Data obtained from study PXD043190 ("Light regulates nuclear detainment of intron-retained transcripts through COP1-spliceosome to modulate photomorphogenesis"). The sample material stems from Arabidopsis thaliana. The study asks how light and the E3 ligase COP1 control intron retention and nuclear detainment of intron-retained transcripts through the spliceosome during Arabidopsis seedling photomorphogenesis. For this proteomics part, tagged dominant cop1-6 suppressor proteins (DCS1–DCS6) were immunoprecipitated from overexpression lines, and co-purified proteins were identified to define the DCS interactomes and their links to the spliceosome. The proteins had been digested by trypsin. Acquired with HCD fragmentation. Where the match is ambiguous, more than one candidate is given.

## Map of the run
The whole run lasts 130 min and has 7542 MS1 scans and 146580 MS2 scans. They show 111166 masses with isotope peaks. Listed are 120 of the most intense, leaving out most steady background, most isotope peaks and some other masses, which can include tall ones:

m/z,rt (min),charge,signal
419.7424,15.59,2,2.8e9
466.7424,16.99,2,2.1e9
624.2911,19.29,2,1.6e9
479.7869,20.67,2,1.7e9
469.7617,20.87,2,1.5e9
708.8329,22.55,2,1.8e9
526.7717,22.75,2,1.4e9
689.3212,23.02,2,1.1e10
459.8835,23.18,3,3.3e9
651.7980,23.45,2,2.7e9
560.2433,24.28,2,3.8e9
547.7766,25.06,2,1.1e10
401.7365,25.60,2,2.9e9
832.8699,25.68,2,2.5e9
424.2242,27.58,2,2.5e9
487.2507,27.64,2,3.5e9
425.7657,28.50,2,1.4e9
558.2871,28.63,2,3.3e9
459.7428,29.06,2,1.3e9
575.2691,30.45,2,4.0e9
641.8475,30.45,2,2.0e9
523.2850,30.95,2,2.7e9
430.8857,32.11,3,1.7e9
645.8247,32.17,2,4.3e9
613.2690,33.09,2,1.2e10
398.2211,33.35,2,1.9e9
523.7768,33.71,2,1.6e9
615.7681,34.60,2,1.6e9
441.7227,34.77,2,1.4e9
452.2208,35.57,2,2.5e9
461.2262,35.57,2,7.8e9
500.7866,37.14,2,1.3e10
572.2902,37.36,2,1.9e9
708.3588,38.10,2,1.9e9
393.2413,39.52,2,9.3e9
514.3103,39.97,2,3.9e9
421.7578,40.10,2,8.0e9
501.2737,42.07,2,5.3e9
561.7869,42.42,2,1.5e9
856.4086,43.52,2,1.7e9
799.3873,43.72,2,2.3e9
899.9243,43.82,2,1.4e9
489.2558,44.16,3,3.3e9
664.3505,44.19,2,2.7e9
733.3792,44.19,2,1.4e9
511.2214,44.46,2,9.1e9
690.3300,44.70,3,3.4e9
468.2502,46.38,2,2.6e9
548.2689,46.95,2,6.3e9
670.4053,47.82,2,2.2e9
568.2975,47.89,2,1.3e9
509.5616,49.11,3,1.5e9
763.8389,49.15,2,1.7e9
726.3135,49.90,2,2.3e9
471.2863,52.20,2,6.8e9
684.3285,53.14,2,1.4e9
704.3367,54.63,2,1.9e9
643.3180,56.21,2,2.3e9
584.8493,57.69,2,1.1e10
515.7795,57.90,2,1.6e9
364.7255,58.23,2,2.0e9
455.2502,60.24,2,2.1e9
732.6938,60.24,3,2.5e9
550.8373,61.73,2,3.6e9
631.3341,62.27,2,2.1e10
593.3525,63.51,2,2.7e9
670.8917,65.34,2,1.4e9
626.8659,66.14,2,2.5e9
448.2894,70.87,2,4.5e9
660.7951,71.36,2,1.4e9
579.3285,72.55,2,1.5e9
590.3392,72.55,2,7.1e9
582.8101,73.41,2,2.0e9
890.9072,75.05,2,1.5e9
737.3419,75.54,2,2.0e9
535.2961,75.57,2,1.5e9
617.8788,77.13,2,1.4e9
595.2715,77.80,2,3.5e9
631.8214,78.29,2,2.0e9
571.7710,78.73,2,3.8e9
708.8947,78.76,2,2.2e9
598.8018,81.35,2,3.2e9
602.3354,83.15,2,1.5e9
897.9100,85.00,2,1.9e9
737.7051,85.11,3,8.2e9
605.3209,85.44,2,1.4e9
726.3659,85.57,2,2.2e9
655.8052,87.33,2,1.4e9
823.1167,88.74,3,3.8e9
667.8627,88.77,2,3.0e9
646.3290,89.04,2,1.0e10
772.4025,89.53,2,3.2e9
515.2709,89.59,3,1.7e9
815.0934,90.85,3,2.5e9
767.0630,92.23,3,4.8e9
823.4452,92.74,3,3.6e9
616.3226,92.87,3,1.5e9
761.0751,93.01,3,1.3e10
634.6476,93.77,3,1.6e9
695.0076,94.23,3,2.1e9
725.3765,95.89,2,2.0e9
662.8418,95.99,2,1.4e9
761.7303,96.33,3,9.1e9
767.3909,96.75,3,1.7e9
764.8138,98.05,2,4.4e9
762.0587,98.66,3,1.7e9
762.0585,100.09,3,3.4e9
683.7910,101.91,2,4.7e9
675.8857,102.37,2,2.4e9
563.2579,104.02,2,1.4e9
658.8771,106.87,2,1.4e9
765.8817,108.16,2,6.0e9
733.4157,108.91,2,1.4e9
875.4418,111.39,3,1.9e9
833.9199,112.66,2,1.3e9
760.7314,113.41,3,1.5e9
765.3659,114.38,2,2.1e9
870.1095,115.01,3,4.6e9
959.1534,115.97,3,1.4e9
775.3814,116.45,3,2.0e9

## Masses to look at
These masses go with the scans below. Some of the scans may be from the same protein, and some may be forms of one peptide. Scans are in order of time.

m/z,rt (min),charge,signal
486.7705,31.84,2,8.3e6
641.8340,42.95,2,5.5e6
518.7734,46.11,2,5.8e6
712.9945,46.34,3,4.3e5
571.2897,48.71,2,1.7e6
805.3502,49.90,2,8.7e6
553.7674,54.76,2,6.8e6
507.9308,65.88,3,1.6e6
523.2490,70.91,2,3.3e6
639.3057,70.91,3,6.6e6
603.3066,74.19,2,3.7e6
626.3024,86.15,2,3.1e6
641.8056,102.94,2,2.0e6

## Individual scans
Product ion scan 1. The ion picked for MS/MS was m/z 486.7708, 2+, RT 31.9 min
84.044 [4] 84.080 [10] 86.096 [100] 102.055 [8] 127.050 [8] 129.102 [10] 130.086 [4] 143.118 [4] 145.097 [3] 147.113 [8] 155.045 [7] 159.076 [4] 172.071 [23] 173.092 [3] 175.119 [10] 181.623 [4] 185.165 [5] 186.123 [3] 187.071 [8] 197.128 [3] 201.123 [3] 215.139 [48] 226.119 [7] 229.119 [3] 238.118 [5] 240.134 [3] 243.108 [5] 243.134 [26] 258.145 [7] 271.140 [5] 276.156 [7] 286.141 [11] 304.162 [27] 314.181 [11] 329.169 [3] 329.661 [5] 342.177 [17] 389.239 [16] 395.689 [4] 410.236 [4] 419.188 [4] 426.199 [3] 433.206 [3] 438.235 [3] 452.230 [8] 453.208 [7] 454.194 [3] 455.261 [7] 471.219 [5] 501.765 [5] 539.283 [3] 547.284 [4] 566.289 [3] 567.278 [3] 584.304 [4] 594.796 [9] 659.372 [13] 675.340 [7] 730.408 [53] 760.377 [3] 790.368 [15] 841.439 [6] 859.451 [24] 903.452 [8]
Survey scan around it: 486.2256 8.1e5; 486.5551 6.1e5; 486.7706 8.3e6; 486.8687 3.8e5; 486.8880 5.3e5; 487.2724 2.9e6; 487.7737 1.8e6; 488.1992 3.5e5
First choice: IEAGNVIEK (good, 95%); or LEQNVLEK (speculative, 5%)
Another sequence also explains some of the peaks.
Protein: Multifunctional methyltransferase subunit TRM112 homolog A (TRM112A, Q8LFJ5)
Fragment matches (best match): 147.113 y1; 276.156 y2; 389.239 y3; 659.372 y6; 730.408 y7; 859.451 y8; 243.134 b2; 584.304 b6; 129.102 y1-H2O; 130.086 y1-NH3; 258.145 y2-H2O; 841.439 y8-H2O; 566.289 b6-H2O; 567.278 b6-NH3; 215.139 a2; 172.071 int GN; 243.108 int AGN; 271.140 int GNV; 342.177 int AGNV; 84.044 imm. E-H2O; 84.080 imm. K-NH3; 86.096 imm. L/I; 102.055 imm. E

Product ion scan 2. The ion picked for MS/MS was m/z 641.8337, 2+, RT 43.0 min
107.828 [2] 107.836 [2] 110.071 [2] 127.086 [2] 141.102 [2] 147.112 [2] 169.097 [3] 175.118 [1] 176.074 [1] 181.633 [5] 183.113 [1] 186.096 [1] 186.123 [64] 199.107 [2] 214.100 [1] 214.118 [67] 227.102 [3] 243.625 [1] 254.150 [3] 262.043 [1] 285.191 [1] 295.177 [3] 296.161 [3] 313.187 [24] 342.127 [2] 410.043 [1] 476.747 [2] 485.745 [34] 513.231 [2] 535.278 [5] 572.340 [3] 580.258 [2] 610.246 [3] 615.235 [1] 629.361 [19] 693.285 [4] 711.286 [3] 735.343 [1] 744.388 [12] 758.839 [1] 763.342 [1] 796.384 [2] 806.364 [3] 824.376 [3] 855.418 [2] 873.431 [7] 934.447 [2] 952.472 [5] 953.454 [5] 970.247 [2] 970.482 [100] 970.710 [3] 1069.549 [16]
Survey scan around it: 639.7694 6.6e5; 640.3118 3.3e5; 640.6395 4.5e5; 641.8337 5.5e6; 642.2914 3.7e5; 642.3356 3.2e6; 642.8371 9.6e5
First choice: NVVPEDGPNTLK (firm, 99%)
Protein: Probable methyltransferase PMT1 (At3g23300, Q8H118) (or a close relative)
Fragment matches: 147.112 y1; 572.340 y5; 629.361 y6; 744.388 y7; 873.431 y8; 970.482 y9; 485.745 y9++; 1069.549 y10; 535.278 y10++; 214.118 b2; 313.187 b3; 855.418 y8-H2O; 952.472 y9-H2O; 953.454 y9-NH3; 295.177 b3-H2O; 296.161 b3-NH3; 186.123 a2; 285.191 a3; 199.107 int PE-CO; 227.102 int PE; 342.127 int PED; 610.246 int PEDGPN

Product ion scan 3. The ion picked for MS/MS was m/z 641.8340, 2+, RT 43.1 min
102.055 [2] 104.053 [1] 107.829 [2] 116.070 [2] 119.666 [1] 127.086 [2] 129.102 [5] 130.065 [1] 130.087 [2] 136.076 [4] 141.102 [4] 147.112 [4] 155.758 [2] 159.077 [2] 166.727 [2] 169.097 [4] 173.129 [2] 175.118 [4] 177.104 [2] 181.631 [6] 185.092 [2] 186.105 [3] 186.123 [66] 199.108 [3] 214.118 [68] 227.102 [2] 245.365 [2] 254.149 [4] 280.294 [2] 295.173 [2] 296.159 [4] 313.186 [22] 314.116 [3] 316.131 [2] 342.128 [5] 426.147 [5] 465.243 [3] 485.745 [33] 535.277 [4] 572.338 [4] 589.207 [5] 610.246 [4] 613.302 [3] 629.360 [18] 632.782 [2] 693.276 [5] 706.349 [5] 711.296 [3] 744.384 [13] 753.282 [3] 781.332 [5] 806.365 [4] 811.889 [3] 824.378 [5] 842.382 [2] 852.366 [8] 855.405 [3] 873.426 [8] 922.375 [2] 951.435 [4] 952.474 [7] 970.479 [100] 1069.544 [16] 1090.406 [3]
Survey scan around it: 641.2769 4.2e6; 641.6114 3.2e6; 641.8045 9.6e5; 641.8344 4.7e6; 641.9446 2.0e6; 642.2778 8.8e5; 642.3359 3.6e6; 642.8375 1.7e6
Same precursor as scan 2 and at about the same time. Shared peaks include that scan's y5, y6, y7, y8, y9, y9++, y10 and y10++.
First choice: NVVPEDGPNTLK (firm, 99%)
Protein: Probable methyltransferase PMT1 (At3g23300, Q8H118) (or a close relative)
Fragment matches: 147.112 y1; 572.338 y5; 629.360 y6; 744.384 y7; 873.426 y8; 970.479 y9; 485.745 y9++; 1069.544 y10; 535.277 y10++; 214.118 b2; 313.186 b3; 129.102 y1-H2O; 130.087 y1-NH3; 952.474 y9-H2O; 295.173 b3-H2O; 296.159 b3-NH3; 186.123 a2; 199.108 int PE-CO; 227.102 int PE; 342.128 int PED; 610.246 int PEDGPN; 102.055 imm. E

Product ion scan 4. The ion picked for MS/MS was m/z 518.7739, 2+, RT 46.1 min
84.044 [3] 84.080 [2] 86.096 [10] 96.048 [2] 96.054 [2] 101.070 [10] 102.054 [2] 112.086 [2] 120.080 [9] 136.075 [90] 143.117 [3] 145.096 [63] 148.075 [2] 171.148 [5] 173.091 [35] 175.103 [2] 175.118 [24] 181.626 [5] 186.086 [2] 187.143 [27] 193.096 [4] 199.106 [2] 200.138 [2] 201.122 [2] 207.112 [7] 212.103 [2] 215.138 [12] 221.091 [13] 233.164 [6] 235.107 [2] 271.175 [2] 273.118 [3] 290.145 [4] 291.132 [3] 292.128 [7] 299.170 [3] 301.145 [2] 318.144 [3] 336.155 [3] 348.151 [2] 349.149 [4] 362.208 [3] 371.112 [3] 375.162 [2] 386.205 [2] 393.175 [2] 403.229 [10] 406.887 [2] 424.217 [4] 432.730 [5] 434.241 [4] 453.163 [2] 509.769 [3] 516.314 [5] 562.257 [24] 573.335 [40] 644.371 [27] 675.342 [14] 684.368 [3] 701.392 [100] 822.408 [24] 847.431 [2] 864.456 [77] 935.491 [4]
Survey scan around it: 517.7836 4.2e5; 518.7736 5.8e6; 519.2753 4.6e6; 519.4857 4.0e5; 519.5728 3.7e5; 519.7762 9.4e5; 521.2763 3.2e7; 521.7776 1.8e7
First choice: TAYGAGIIDR (firm, 99%)
Protein: Protein TIC 56, chloroplastic (TIC56, Q7Y1W1)
Fragment matches: 175.118 y1; 290.145 y2; 403.229 y3; 516.314 y4; 573.335 y5; 644.371 y6; 701.392 y7; 864.456 y8; 432.730 y8++; 935.491 y9; 173.091 b2; 336.155 b3; 393.175 b4; 273.118 y2-NH3; 386.205 y3-NH3; 684.368 y7-NH3; 847.431 y8-NH3; 424.217 y8-NH3++; 318.144 b3-H2O; 375.162 b4-H2O; 145.096 a2; 509.769 precursor-H2O++; 186.086 int GAG; 193.096 int YG-CO; 207.112 int AY-CO; 221.091 int YG; 235.107 int AY; 292.128 int AYG; 299.170 int GAGI; 349.149 int YGAG; 86.096 imm. L/I; 112.086 imm. R-NH3; 136.075 imm. Y

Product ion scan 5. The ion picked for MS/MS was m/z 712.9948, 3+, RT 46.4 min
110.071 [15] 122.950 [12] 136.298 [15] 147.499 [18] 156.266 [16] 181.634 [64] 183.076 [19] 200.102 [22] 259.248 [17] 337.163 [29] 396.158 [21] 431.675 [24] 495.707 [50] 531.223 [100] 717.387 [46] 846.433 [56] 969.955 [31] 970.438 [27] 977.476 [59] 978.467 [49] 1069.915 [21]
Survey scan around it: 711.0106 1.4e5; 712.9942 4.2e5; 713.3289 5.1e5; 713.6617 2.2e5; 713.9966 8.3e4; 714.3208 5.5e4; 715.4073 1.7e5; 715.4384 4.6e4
First choice: AQHESQHGDAVMESIVNER (good, 90%)
Protein: Metal ion-binding protein (At3g62010, F4IX22)
Fragment matches: 717.387 y6; 846.433 y7; 977.476 y8; 200.102 b2; 337.163 b3; 495.707 b9++; 531.223 b10++; 183.076 b2-NH3; 110.071 imm. H

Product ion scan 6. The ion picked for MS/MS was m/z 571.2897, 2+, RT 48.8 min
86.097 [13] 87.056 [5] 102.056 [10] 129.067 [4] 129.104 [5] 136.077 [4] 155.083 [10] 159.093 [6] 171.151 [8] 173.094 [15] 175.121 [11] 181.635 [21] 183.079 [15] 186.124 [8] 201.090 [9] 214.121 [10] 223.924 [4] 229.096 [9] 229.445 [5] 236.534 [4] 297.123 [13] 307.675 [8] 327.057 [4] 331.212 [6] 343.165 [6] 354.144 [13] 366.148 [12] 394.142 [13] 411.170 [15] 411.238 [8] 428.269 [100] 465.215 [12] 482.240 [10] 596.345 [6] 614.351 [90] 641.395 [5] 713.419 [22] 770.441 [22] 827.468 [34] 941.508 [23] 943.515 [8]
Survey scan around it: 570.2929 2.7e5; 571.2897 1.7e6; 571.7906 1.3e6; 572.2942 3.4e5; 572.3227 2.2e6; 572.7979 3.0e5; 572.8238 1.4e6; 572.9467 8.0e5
First choice: EANGGVWPGVR (firm, 99%)
Protein: Protein TIC 56, chloroplastic (TIC56, Q7Y1W1)
Fragment matches: 175.121 y1; 331.212 y3; 428.269 y4; 614.351 y5; 307.675 y5++; 713.419 y6; 770.441 y7; 827.468 y8; 941.508 y9; 201.090 b2; 411.238 y4-NH3; 183.079 b2-H2O; 297.123 b3-H2O; 354.144 b4-H2O; 411.170 b5-H2O; 102.056 a1; 173.094 a2; 155.083 int PG; 214.121 int GGV; 229.096 int NGG; 87.056 imm. N; 159.093 imm. W

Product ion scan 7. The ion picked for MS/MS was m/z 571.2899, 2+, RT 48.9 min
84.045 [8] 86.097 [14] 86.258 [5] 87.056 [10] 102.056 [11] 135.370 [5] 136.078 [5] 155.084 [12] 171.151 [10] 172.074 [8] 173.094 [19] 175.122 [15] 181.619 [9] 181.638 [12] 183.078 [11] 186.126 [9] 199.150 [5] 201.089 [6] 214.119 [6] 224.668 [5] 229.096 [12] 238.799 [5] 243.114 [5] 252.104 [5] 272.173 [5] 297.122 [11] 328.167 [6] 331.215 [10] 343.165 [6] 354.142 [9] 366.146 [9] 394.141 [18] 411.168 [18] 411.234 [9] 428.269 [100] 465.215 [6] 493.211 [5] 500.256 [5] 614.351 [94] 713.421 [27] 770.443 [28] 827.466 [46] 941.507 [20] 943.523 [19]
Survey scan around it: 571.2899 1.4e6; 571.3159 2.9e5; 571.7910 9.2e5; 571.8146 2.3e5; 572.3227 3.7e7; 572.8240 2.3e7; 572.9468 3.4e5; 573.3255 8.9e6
The same precursor as scan 6 and at about the same time. The peaks in common include scan 6's y1, y3, y4, y5, y6, y7, y8 and y9.
First choice: EANGGVWPGVR (firm, 99%)
Protein: Protein TIC 56, chloroplastic (TIC56, Q7Y1W1)
Fragment matches: 175.122 y1; 331.215 y3; 428.269 y4; 614.351 y5; 713.421 y6; 770.443 y7; 827.466 y8; 941.507 y9; 201.089 b2; 183.078 b2-H2O; 297.122 b3-H2O; 411.168 b5-H2O; 102.056 a1; 173.094 a2; 155.084 int PG; 172.074 int NG; 229.096 int NGG; 243.114 int ANG; 328.167 int NGGV; 84.045 imm. E-H2O; 87.056 imm. N

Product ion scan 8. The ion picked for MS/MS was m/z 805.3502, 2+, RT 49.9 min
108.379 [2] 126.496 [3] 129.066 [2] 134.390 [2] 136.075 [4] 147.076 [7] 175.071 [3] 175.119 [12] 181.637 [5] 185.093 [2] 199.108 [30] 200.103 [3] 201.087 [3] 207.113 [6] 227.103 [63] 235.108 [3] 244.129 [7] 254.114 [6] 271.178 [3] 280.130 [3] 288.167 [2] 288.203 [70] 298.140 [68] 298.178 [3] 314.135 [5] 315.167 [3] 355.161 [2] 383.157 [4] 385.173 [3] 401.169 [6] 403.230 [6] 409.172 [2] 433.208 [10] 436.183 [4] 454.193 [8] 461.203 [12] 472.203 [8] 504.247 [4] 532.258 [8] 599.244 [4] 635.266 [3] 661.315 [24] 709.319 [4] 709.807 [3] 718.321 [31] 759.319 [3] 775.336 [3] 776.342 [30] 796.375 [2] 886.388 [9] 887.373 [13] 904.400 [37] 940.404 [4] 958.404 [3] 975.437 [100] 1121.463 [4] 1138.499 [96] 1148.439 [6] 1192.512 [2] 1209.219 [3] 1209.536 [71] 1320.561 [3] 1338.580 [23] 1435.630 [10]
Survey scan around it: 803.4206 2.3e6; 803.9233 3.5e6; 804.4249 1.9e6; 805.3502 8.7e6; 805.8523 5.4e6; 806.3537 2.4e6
First choice: SSPEAYAQDEEDLR (firm, 99%)
Protein: Probable methyltransferase PMT1 (At3g23300, Q8H118) (or a close relative)
Fragment matches: 175.119 y1; 288.203 y2; 403.230 y3; 661.315 y5; 776.342 y6; 904.400 y7; 975.437 y8; 1138.499 y9; 1209.536 y10; 1338.580 y11; 1435.630 y12; 718.321 y12++; 175.071 b2; 401.169 b4; 472.203 b5; 635.266 b6; 271.178 y2-NH3; 759.319 y6-NH3; 886.388 y7-H2O; 887.373 y7-NH3; 958.404 y8-NH3; 1192.512 y10-NH3; 1320.561 y11-H2O; 709.319 y12-H2O++; 709.807 y12-NH3++; 254.114 b3-H2O; 383.157 b4-H2O; 454.193 b5-H2O; 147.076 a2; 244.129 a3; 185.093 int SP; 199.108 int PE-CO; 200.103 int AQ; 201.087 int EA; 207.113 int AY-CO; 227.103 int PE; 235.108 int AY; 280.130 int PEA-H2O; 298.140 int PEA; 314.135 int SPE; 385.173 int SPEA; 461.203 int PEAY; 136.075 imm. Y

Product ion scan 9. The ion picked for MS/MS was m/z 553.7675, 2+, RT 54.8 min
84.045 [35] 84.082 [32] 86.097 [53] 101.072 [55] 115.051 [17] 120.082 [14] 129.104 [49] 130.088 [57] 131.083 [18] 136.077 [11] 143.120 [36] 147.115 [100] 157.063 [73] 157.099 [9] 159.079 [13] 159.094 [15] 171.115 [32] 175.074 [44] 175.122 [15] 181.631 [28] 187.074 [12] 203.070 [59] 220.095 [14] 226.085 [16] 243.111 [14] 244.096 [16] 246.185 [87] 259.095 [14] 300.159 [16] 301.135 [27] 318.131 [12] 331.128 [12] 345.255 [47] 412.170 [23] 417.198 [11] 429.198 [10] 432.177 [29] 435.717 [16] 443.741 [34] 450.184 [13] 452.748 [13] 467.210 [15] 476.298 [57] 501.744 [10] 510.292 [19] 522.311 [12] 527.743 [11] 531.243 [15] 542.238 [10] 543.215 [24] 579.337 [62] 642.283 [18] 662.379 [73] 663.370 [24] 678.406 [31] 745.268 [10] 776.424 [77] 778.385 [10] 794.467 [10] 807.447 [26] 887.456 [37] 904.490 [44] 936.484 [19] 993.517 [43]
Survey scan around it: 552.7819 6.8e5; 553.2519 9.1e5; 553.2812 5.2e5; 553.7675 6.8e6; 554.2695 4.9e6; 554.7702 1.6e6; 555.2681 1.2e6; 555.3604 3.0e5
First choice: SDQNWMVVK (firm, 99%)
Protein: Probable methyltransferase PMT1 (At3g23300, Q8H118) (or a close relative)
Fragment matches: 147.115 y1; 246.185 y2; 345.255 y3; 476.298 y4; 662.379 y5; 776.424 y6; 904.490 y7; 452.748 y7++; 203.070 b2; 331.128 b3; 129.104 y1-H2O; 130.088 y1-NH3; 887.456 y7-NH3; 501.744 y8-NH3++; 745.268 b6-NH3; 175.074 a2; 432.177 int NWM; 531.243 int NWMV; 84.045 imm. Q-NH3; 84.082 imm. K-NH3; 101.072 imm. Q; 159.094 imm. W

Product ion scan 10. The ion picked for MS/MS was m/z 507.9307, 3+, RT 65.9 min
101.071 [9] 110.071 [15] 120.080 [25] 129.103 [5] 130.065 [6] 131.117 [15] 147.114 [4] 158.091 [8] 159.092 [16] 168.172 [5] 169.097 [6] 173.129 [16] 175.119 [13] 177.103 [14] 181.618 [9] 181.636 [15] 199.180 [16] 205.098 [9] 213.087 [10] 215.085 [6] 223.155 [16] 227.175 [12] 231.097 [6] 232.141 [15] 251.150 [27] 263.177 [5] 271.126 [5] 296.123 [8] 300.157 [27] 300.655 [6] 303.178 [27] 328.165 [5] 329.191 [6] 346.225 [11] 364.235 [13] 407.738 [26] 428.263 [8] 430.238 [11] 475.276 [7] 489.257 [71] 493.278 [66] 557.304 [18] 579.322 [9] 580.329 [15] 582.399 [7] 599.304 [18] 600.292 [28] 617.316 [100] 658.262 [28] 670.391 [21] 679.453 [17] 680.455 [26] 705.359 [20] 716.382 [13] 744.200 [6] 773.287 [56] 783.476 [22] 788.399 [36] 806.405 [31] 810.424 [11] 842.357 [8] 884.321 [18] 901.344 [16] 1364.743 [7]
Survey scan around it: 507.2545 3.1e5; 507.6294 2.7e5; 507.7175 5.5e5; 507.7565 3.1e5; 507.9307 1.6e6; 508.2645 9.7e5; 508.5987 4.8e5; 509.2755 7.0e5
First choice: HLLEPDTVQWAGR (firm, 99%)
Protein: UDP-D-apiose/UDP-D-xylose synthase 2 (AXS2, Q9SGE0)
Fragment matches: 175.119 y1; 232.141 y2; 303.178 y3; 489.257 y4; 617.316 y5; 716.382 y6; 251.150 b2; 364.235 b3; 493.278 b4; 705.359 b6; 806.405 b7; 158.091 y1-NH3; 600.292 y5-NH3; 346.225 b3-H2O; 788.399 b7-H2O; 223.155 a2; 199.180 int LL-CO; 213.087 int PD; 227.175 int LL; 101.071 imm. Q; 110.071 imm. H; 159.092 imm. W

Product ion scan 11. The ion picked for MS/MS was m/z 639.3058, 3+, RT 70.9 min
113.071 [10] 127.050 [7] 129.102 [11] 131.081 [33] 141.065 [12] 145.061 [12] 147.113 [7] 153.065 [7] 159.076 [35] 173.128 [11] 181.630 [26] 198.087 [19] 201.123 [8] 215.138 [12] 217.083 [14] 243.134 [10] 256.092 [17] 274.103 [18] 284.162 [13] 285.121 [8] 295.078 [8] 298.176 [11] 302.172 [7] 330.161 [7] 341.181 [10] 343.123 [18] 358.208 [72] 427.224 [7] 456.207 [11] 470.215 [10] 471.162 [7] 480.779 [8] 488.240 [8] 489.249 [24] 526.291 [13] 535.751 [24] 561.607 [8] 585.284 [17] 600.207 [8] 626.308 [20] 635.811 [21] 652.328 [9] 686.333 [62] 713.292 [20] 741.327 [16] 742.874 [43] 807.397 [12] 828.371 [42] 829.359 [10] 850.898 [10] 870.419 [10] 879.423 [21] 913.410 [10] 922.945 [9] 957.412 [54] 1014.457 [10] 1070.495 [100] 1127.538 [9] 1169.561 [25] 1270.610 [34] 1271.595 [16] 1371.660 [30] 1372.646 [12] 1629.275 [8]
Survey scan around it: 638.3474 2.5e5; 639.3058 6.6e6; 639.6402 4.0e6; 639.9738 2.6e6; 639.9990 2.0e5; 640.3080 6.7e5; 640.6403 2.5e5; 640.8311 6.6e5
First choice: ASGSELTTVLESDHMPNK (firm, 99%)
Protein: Protein TIC 56, chloroplastic (TIC56, Q7Y1W1)
Fragment matches: 147.113 y1; 131.081 y2++; 358.208 y3; 489.249 y4; 626.308 y5; 828.371 y7; 957.412 y8; 1070.495 y9; 535.751 y9++; 1169.561 y10; 585.284 y10++; 1270.610 y11; 635.811 y11++; 1371.660 y12; 686.333 y12++; 742.874 y13++; 807.397 y14++; 879.423 y16++; 922.945 y17++; 159.076 b2; 129.102 y1-H2O; 341.181 y3-NH3; 870.419 y16-H2O++; 141.065 b2-H2O; 198.087 b3-H2O; 285.121 b4-H2O; 127.050 int SG-H2O; 145.061 int SG; 173.128 int TV-CO; 201.123 int TV; 215.138 int LT; 217.083 int SE; 243.134 int EL; 256.092 int GSE-H2O; 274.103 int GSE; 284.162 int TTV-H2O; 302.172 int TTV; 471.162 int SDHM

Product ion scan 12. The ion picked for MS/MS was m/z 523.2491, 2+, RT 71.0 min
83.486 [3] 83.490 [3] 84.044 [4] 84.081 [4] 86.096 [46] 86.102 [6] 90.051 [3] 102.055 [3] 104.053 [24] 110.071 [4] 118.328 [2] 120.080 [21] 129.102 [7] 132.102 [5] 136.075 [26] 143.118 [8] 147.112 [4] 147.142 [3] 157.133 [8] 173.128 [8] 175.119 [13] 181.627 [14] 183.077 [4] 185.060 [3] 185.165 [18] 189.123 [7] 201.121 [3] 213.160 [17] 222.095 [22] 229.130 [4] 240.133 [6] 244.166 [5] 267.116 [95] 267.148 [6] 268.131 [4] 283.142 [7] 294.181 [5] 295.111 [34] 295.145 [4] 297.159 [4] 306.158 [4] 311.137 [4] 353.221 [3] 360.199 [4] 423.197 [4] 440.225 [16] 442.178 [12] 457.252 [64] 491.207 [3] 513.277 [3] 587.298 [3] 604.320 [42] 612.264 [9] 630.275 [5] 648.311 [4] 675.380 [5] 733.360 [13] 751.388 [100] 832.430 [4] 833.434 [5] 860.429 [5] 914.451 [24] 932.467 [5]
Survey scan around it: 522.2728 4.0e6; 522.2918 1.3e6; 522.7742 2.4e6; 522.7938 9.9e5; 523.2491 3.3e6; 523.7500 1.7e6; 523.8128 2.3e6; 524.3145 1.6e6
First choice: MYFFPGQR (firm, 99%)
Protein: Metal ion-binding protein (At3g62010, F4IX22)
Fragment matches: 175.119 y1; 360.199 y3; 457.252 y4; 229.130 y4++; 604.320 y5; 751.388 y6; 914.451 y7; 295.111 b2; 442.178 b3; 440.225 y4-NH3; 587.298 y5-NH3; 267.116 a2; 267.148 int FF-CO; 283.142 int PGQ; 295.145 int FF; 311.137 int YF; 84.044 imm. Q-NH3; 104.053 imm. M; 120.080 imm. F; 136.075 imm. Y

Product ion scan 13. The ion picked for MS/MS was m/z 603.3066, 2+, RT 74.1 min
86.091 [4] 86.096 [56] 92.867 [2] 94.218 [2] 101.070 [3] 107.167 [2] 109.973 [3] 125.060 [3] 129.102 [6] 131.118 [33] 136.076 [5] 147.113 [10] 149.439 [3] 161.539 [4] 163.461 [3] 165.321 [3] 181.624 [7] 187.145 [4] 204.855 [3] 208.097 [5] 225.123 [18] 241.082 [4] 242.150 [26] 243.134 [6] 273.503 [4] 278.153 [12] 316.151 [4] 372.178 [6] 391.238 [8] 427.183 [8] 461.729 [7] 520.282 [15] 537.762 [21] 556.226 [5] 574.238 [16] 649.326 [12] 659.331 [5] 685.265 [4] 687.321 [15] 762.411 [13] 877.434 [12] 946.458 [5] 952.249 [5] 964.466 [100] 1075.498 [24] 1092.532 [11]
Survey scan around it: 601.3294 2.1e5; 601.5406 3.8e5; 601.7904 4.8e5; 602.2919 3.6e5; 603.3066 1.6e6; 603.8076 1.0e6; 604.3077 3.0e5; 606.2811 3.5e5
First choice: IQSDLEELMK (firm, 99%)
Protein: Calcium-binding EF hand family protein (ATEH1, Q9LM78)
Fragment matches: 147.113 y1; 278.153 y2; 391.238 y3; 520.282 y4; 649.326 y5; 762.411 y6; 877.434 y7; 964.466 y8; 1092.532 y9; 242.150 b2; 129.102 y1-H2O; 946.458 y8-H2O; 1075.498 y9-NH3; 537.762 y9-H2O++; 225.123 b2-NH3; 427.183 b4-NH3; 243.134 int LE; 316.151 int SDL; 372.178 int LEE; 86.096 imm. L/I; 101.070 imm. Q

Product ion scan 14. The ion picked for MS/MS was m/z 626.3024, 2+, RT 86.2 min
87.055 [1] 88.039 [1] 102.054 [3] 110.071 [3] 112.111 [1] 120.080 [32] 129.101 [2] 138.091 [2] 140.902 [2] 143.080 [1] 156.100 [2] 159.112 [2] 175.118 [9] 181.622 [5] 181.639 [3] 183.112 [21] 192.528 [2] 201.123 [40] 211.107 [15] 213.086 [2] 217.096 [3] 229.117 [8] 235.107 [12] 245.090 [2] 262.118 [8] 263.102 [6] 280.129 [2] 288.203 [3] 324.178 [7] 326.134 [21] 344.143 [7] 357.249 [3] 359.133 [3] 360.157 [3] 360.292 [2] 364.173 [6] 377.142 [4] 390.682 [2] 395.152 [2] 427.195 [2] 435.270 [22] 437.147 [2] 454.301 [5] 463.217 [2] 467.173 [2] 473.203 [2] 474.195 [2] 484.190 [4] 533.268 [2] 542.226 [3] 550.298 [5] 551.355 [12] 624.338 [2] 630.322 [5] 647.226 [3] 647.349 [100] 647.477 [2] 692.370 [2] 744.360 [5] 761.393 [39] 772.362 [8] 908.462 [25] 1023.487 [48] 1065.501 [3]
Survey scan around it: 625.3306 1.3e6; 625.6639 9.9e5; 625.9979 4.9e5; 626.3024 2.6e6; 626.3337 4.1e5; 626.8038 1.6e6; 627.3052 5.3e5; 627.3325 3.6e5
First choice: EVDFNPDFIR (good, 85%); or EVDFNPDFLR (speculative, 10%)
The sequence fits with Ile and with Leu.
Protein: Multifunctional methyltransferase subunit TRM112 homolog A (TRM112A, Q8LFJ5) (or a close relative)
Fragment matches (best match): 175.118 y1; 288.203 y2; 435.270 y3; 550.298 y4; 647.349 y5; 324.178 y5++; 761.393 y6; 908.462 y7; 1023.487 y8; 229.117 b2; 344.143 b3; 533.268 y4-NH3; 630.322 y5-NH3; 744.360 y6-NH3; 211.107 b2-H2O; 326.134 b3-H2O; 473.203 b4-H2O; 102.054 a1; 201.123 a2; 213.086 int PD; 235.107 int DF-CO; 262.118 int FN; 263.102 int DF; 360.157 int PDF; 377.142 int DFN; 474.195 int DFNP; 87.055 imm. N; 88.039 imm. D; 120.080 imm. F

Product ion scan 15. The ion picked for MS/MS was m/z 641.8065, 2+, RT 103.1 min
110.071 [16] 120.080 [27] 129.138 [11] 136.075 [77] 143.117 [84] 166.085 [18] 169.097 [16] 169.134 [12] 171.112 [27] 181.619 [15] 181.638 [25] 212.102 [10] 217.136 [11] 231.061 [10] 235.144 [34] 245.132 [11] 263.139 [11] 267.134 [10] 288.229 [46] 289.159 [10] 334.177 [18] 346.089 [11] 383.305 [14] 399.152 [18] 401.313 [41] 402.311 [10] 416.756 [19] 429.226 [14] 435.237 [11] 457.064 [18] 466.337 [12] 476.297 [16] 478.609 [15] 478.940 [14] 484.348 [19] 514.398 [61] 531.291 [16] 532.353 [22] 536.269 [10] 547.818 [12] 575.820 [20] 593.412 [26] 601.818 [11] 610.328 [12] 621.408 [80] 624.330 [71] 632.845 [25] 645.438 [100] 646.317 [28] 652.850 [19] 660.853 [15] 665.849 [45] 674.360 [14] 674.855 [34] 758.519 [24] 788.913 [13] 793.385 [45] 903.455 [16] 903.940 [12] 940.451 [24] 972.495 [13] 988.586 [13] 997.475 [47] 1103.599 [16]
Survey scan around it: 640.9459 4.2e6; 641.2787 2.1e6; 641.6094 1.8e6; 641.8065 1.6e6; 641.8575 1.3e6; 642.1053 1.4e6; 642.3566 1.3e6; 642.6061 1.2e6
First choice: DGLGFFDELGGR (good, 90%)
Protein: T24P13.14 (Q9LQX6)
Fragment matches: 289.159 y3; 531.291 y5; 646.317 y6; 793.385 y7; 940.451 y8; 997.475 y9; 120.080 imm. F

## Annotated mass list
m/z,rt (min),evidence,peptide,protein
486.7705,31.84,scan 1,IEAGNVIEK,TRM112A
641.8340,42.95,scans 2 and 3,NVVPEDGPNTLK,At3g23300 (or a close relative)
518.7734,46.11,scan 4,TAYGAGIIDR,TIC56
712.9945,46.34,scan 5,AQHESQHGDAVMESIVNER,Metal ion-binding protein (F4IX22)
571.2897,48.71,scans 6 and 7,EANGGVWPGVR,TIC56
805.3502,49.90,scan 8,SSPEAYAQDEEDLR,At3g23300 (or a close relative)
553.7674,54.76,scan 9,SDQNWMVVK,At3g23300 (or a close relative)
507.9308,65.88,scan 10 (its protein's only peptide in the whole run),HLLEPDTVQWAGR,AXS2 (rests on one peptide)
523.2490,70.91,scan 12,MYFFPGQR,Metal ion-binding protein (F4IX22)
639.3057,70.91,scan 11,ASGSELTTVLESDHMPNK,TIC56
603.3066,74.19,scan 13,IQSDLEELMK,ATEH1
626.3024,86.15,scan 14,EVDFNPDFIR,TRM112A (or a close relative)
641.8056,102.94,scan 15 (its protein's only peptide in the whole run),DGLGFFDELGGR,T24P13.14 (Q9LQX6) (rests on one peptide)

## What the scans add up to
- Scans 1 and 14: 2 peptides of Multifunctional methyltransferase subunit TRM112 homolog A (TRM112A, Q8LFJ5). These scans cover residues 24-42 of its 124 residues. 1 of the peptides could also come from a close relative.
- Scans 2, 3, 8 and 9: 3 peptides of Probable methyltransferase PMT1 (At3g23300, Q8H118). These scans cover residues 162-170, 311-324 and 481-492 of its 611 residues. Each could also come from a close relative.
- Scans 4, 6, 7 and 11: 3 peptides of Protein TIC 56, chloroplastic (TIC56, Q7Y1W1). These scans cover residues 259-268, 348-358 and 368-385 of its 527 residues.
- Scans 5 and 12: 2 peptides of Metal ion-binding protein (At3g62010, F4IX22). These scans cover residues 854-872 and 885-892 of its 1254 residues.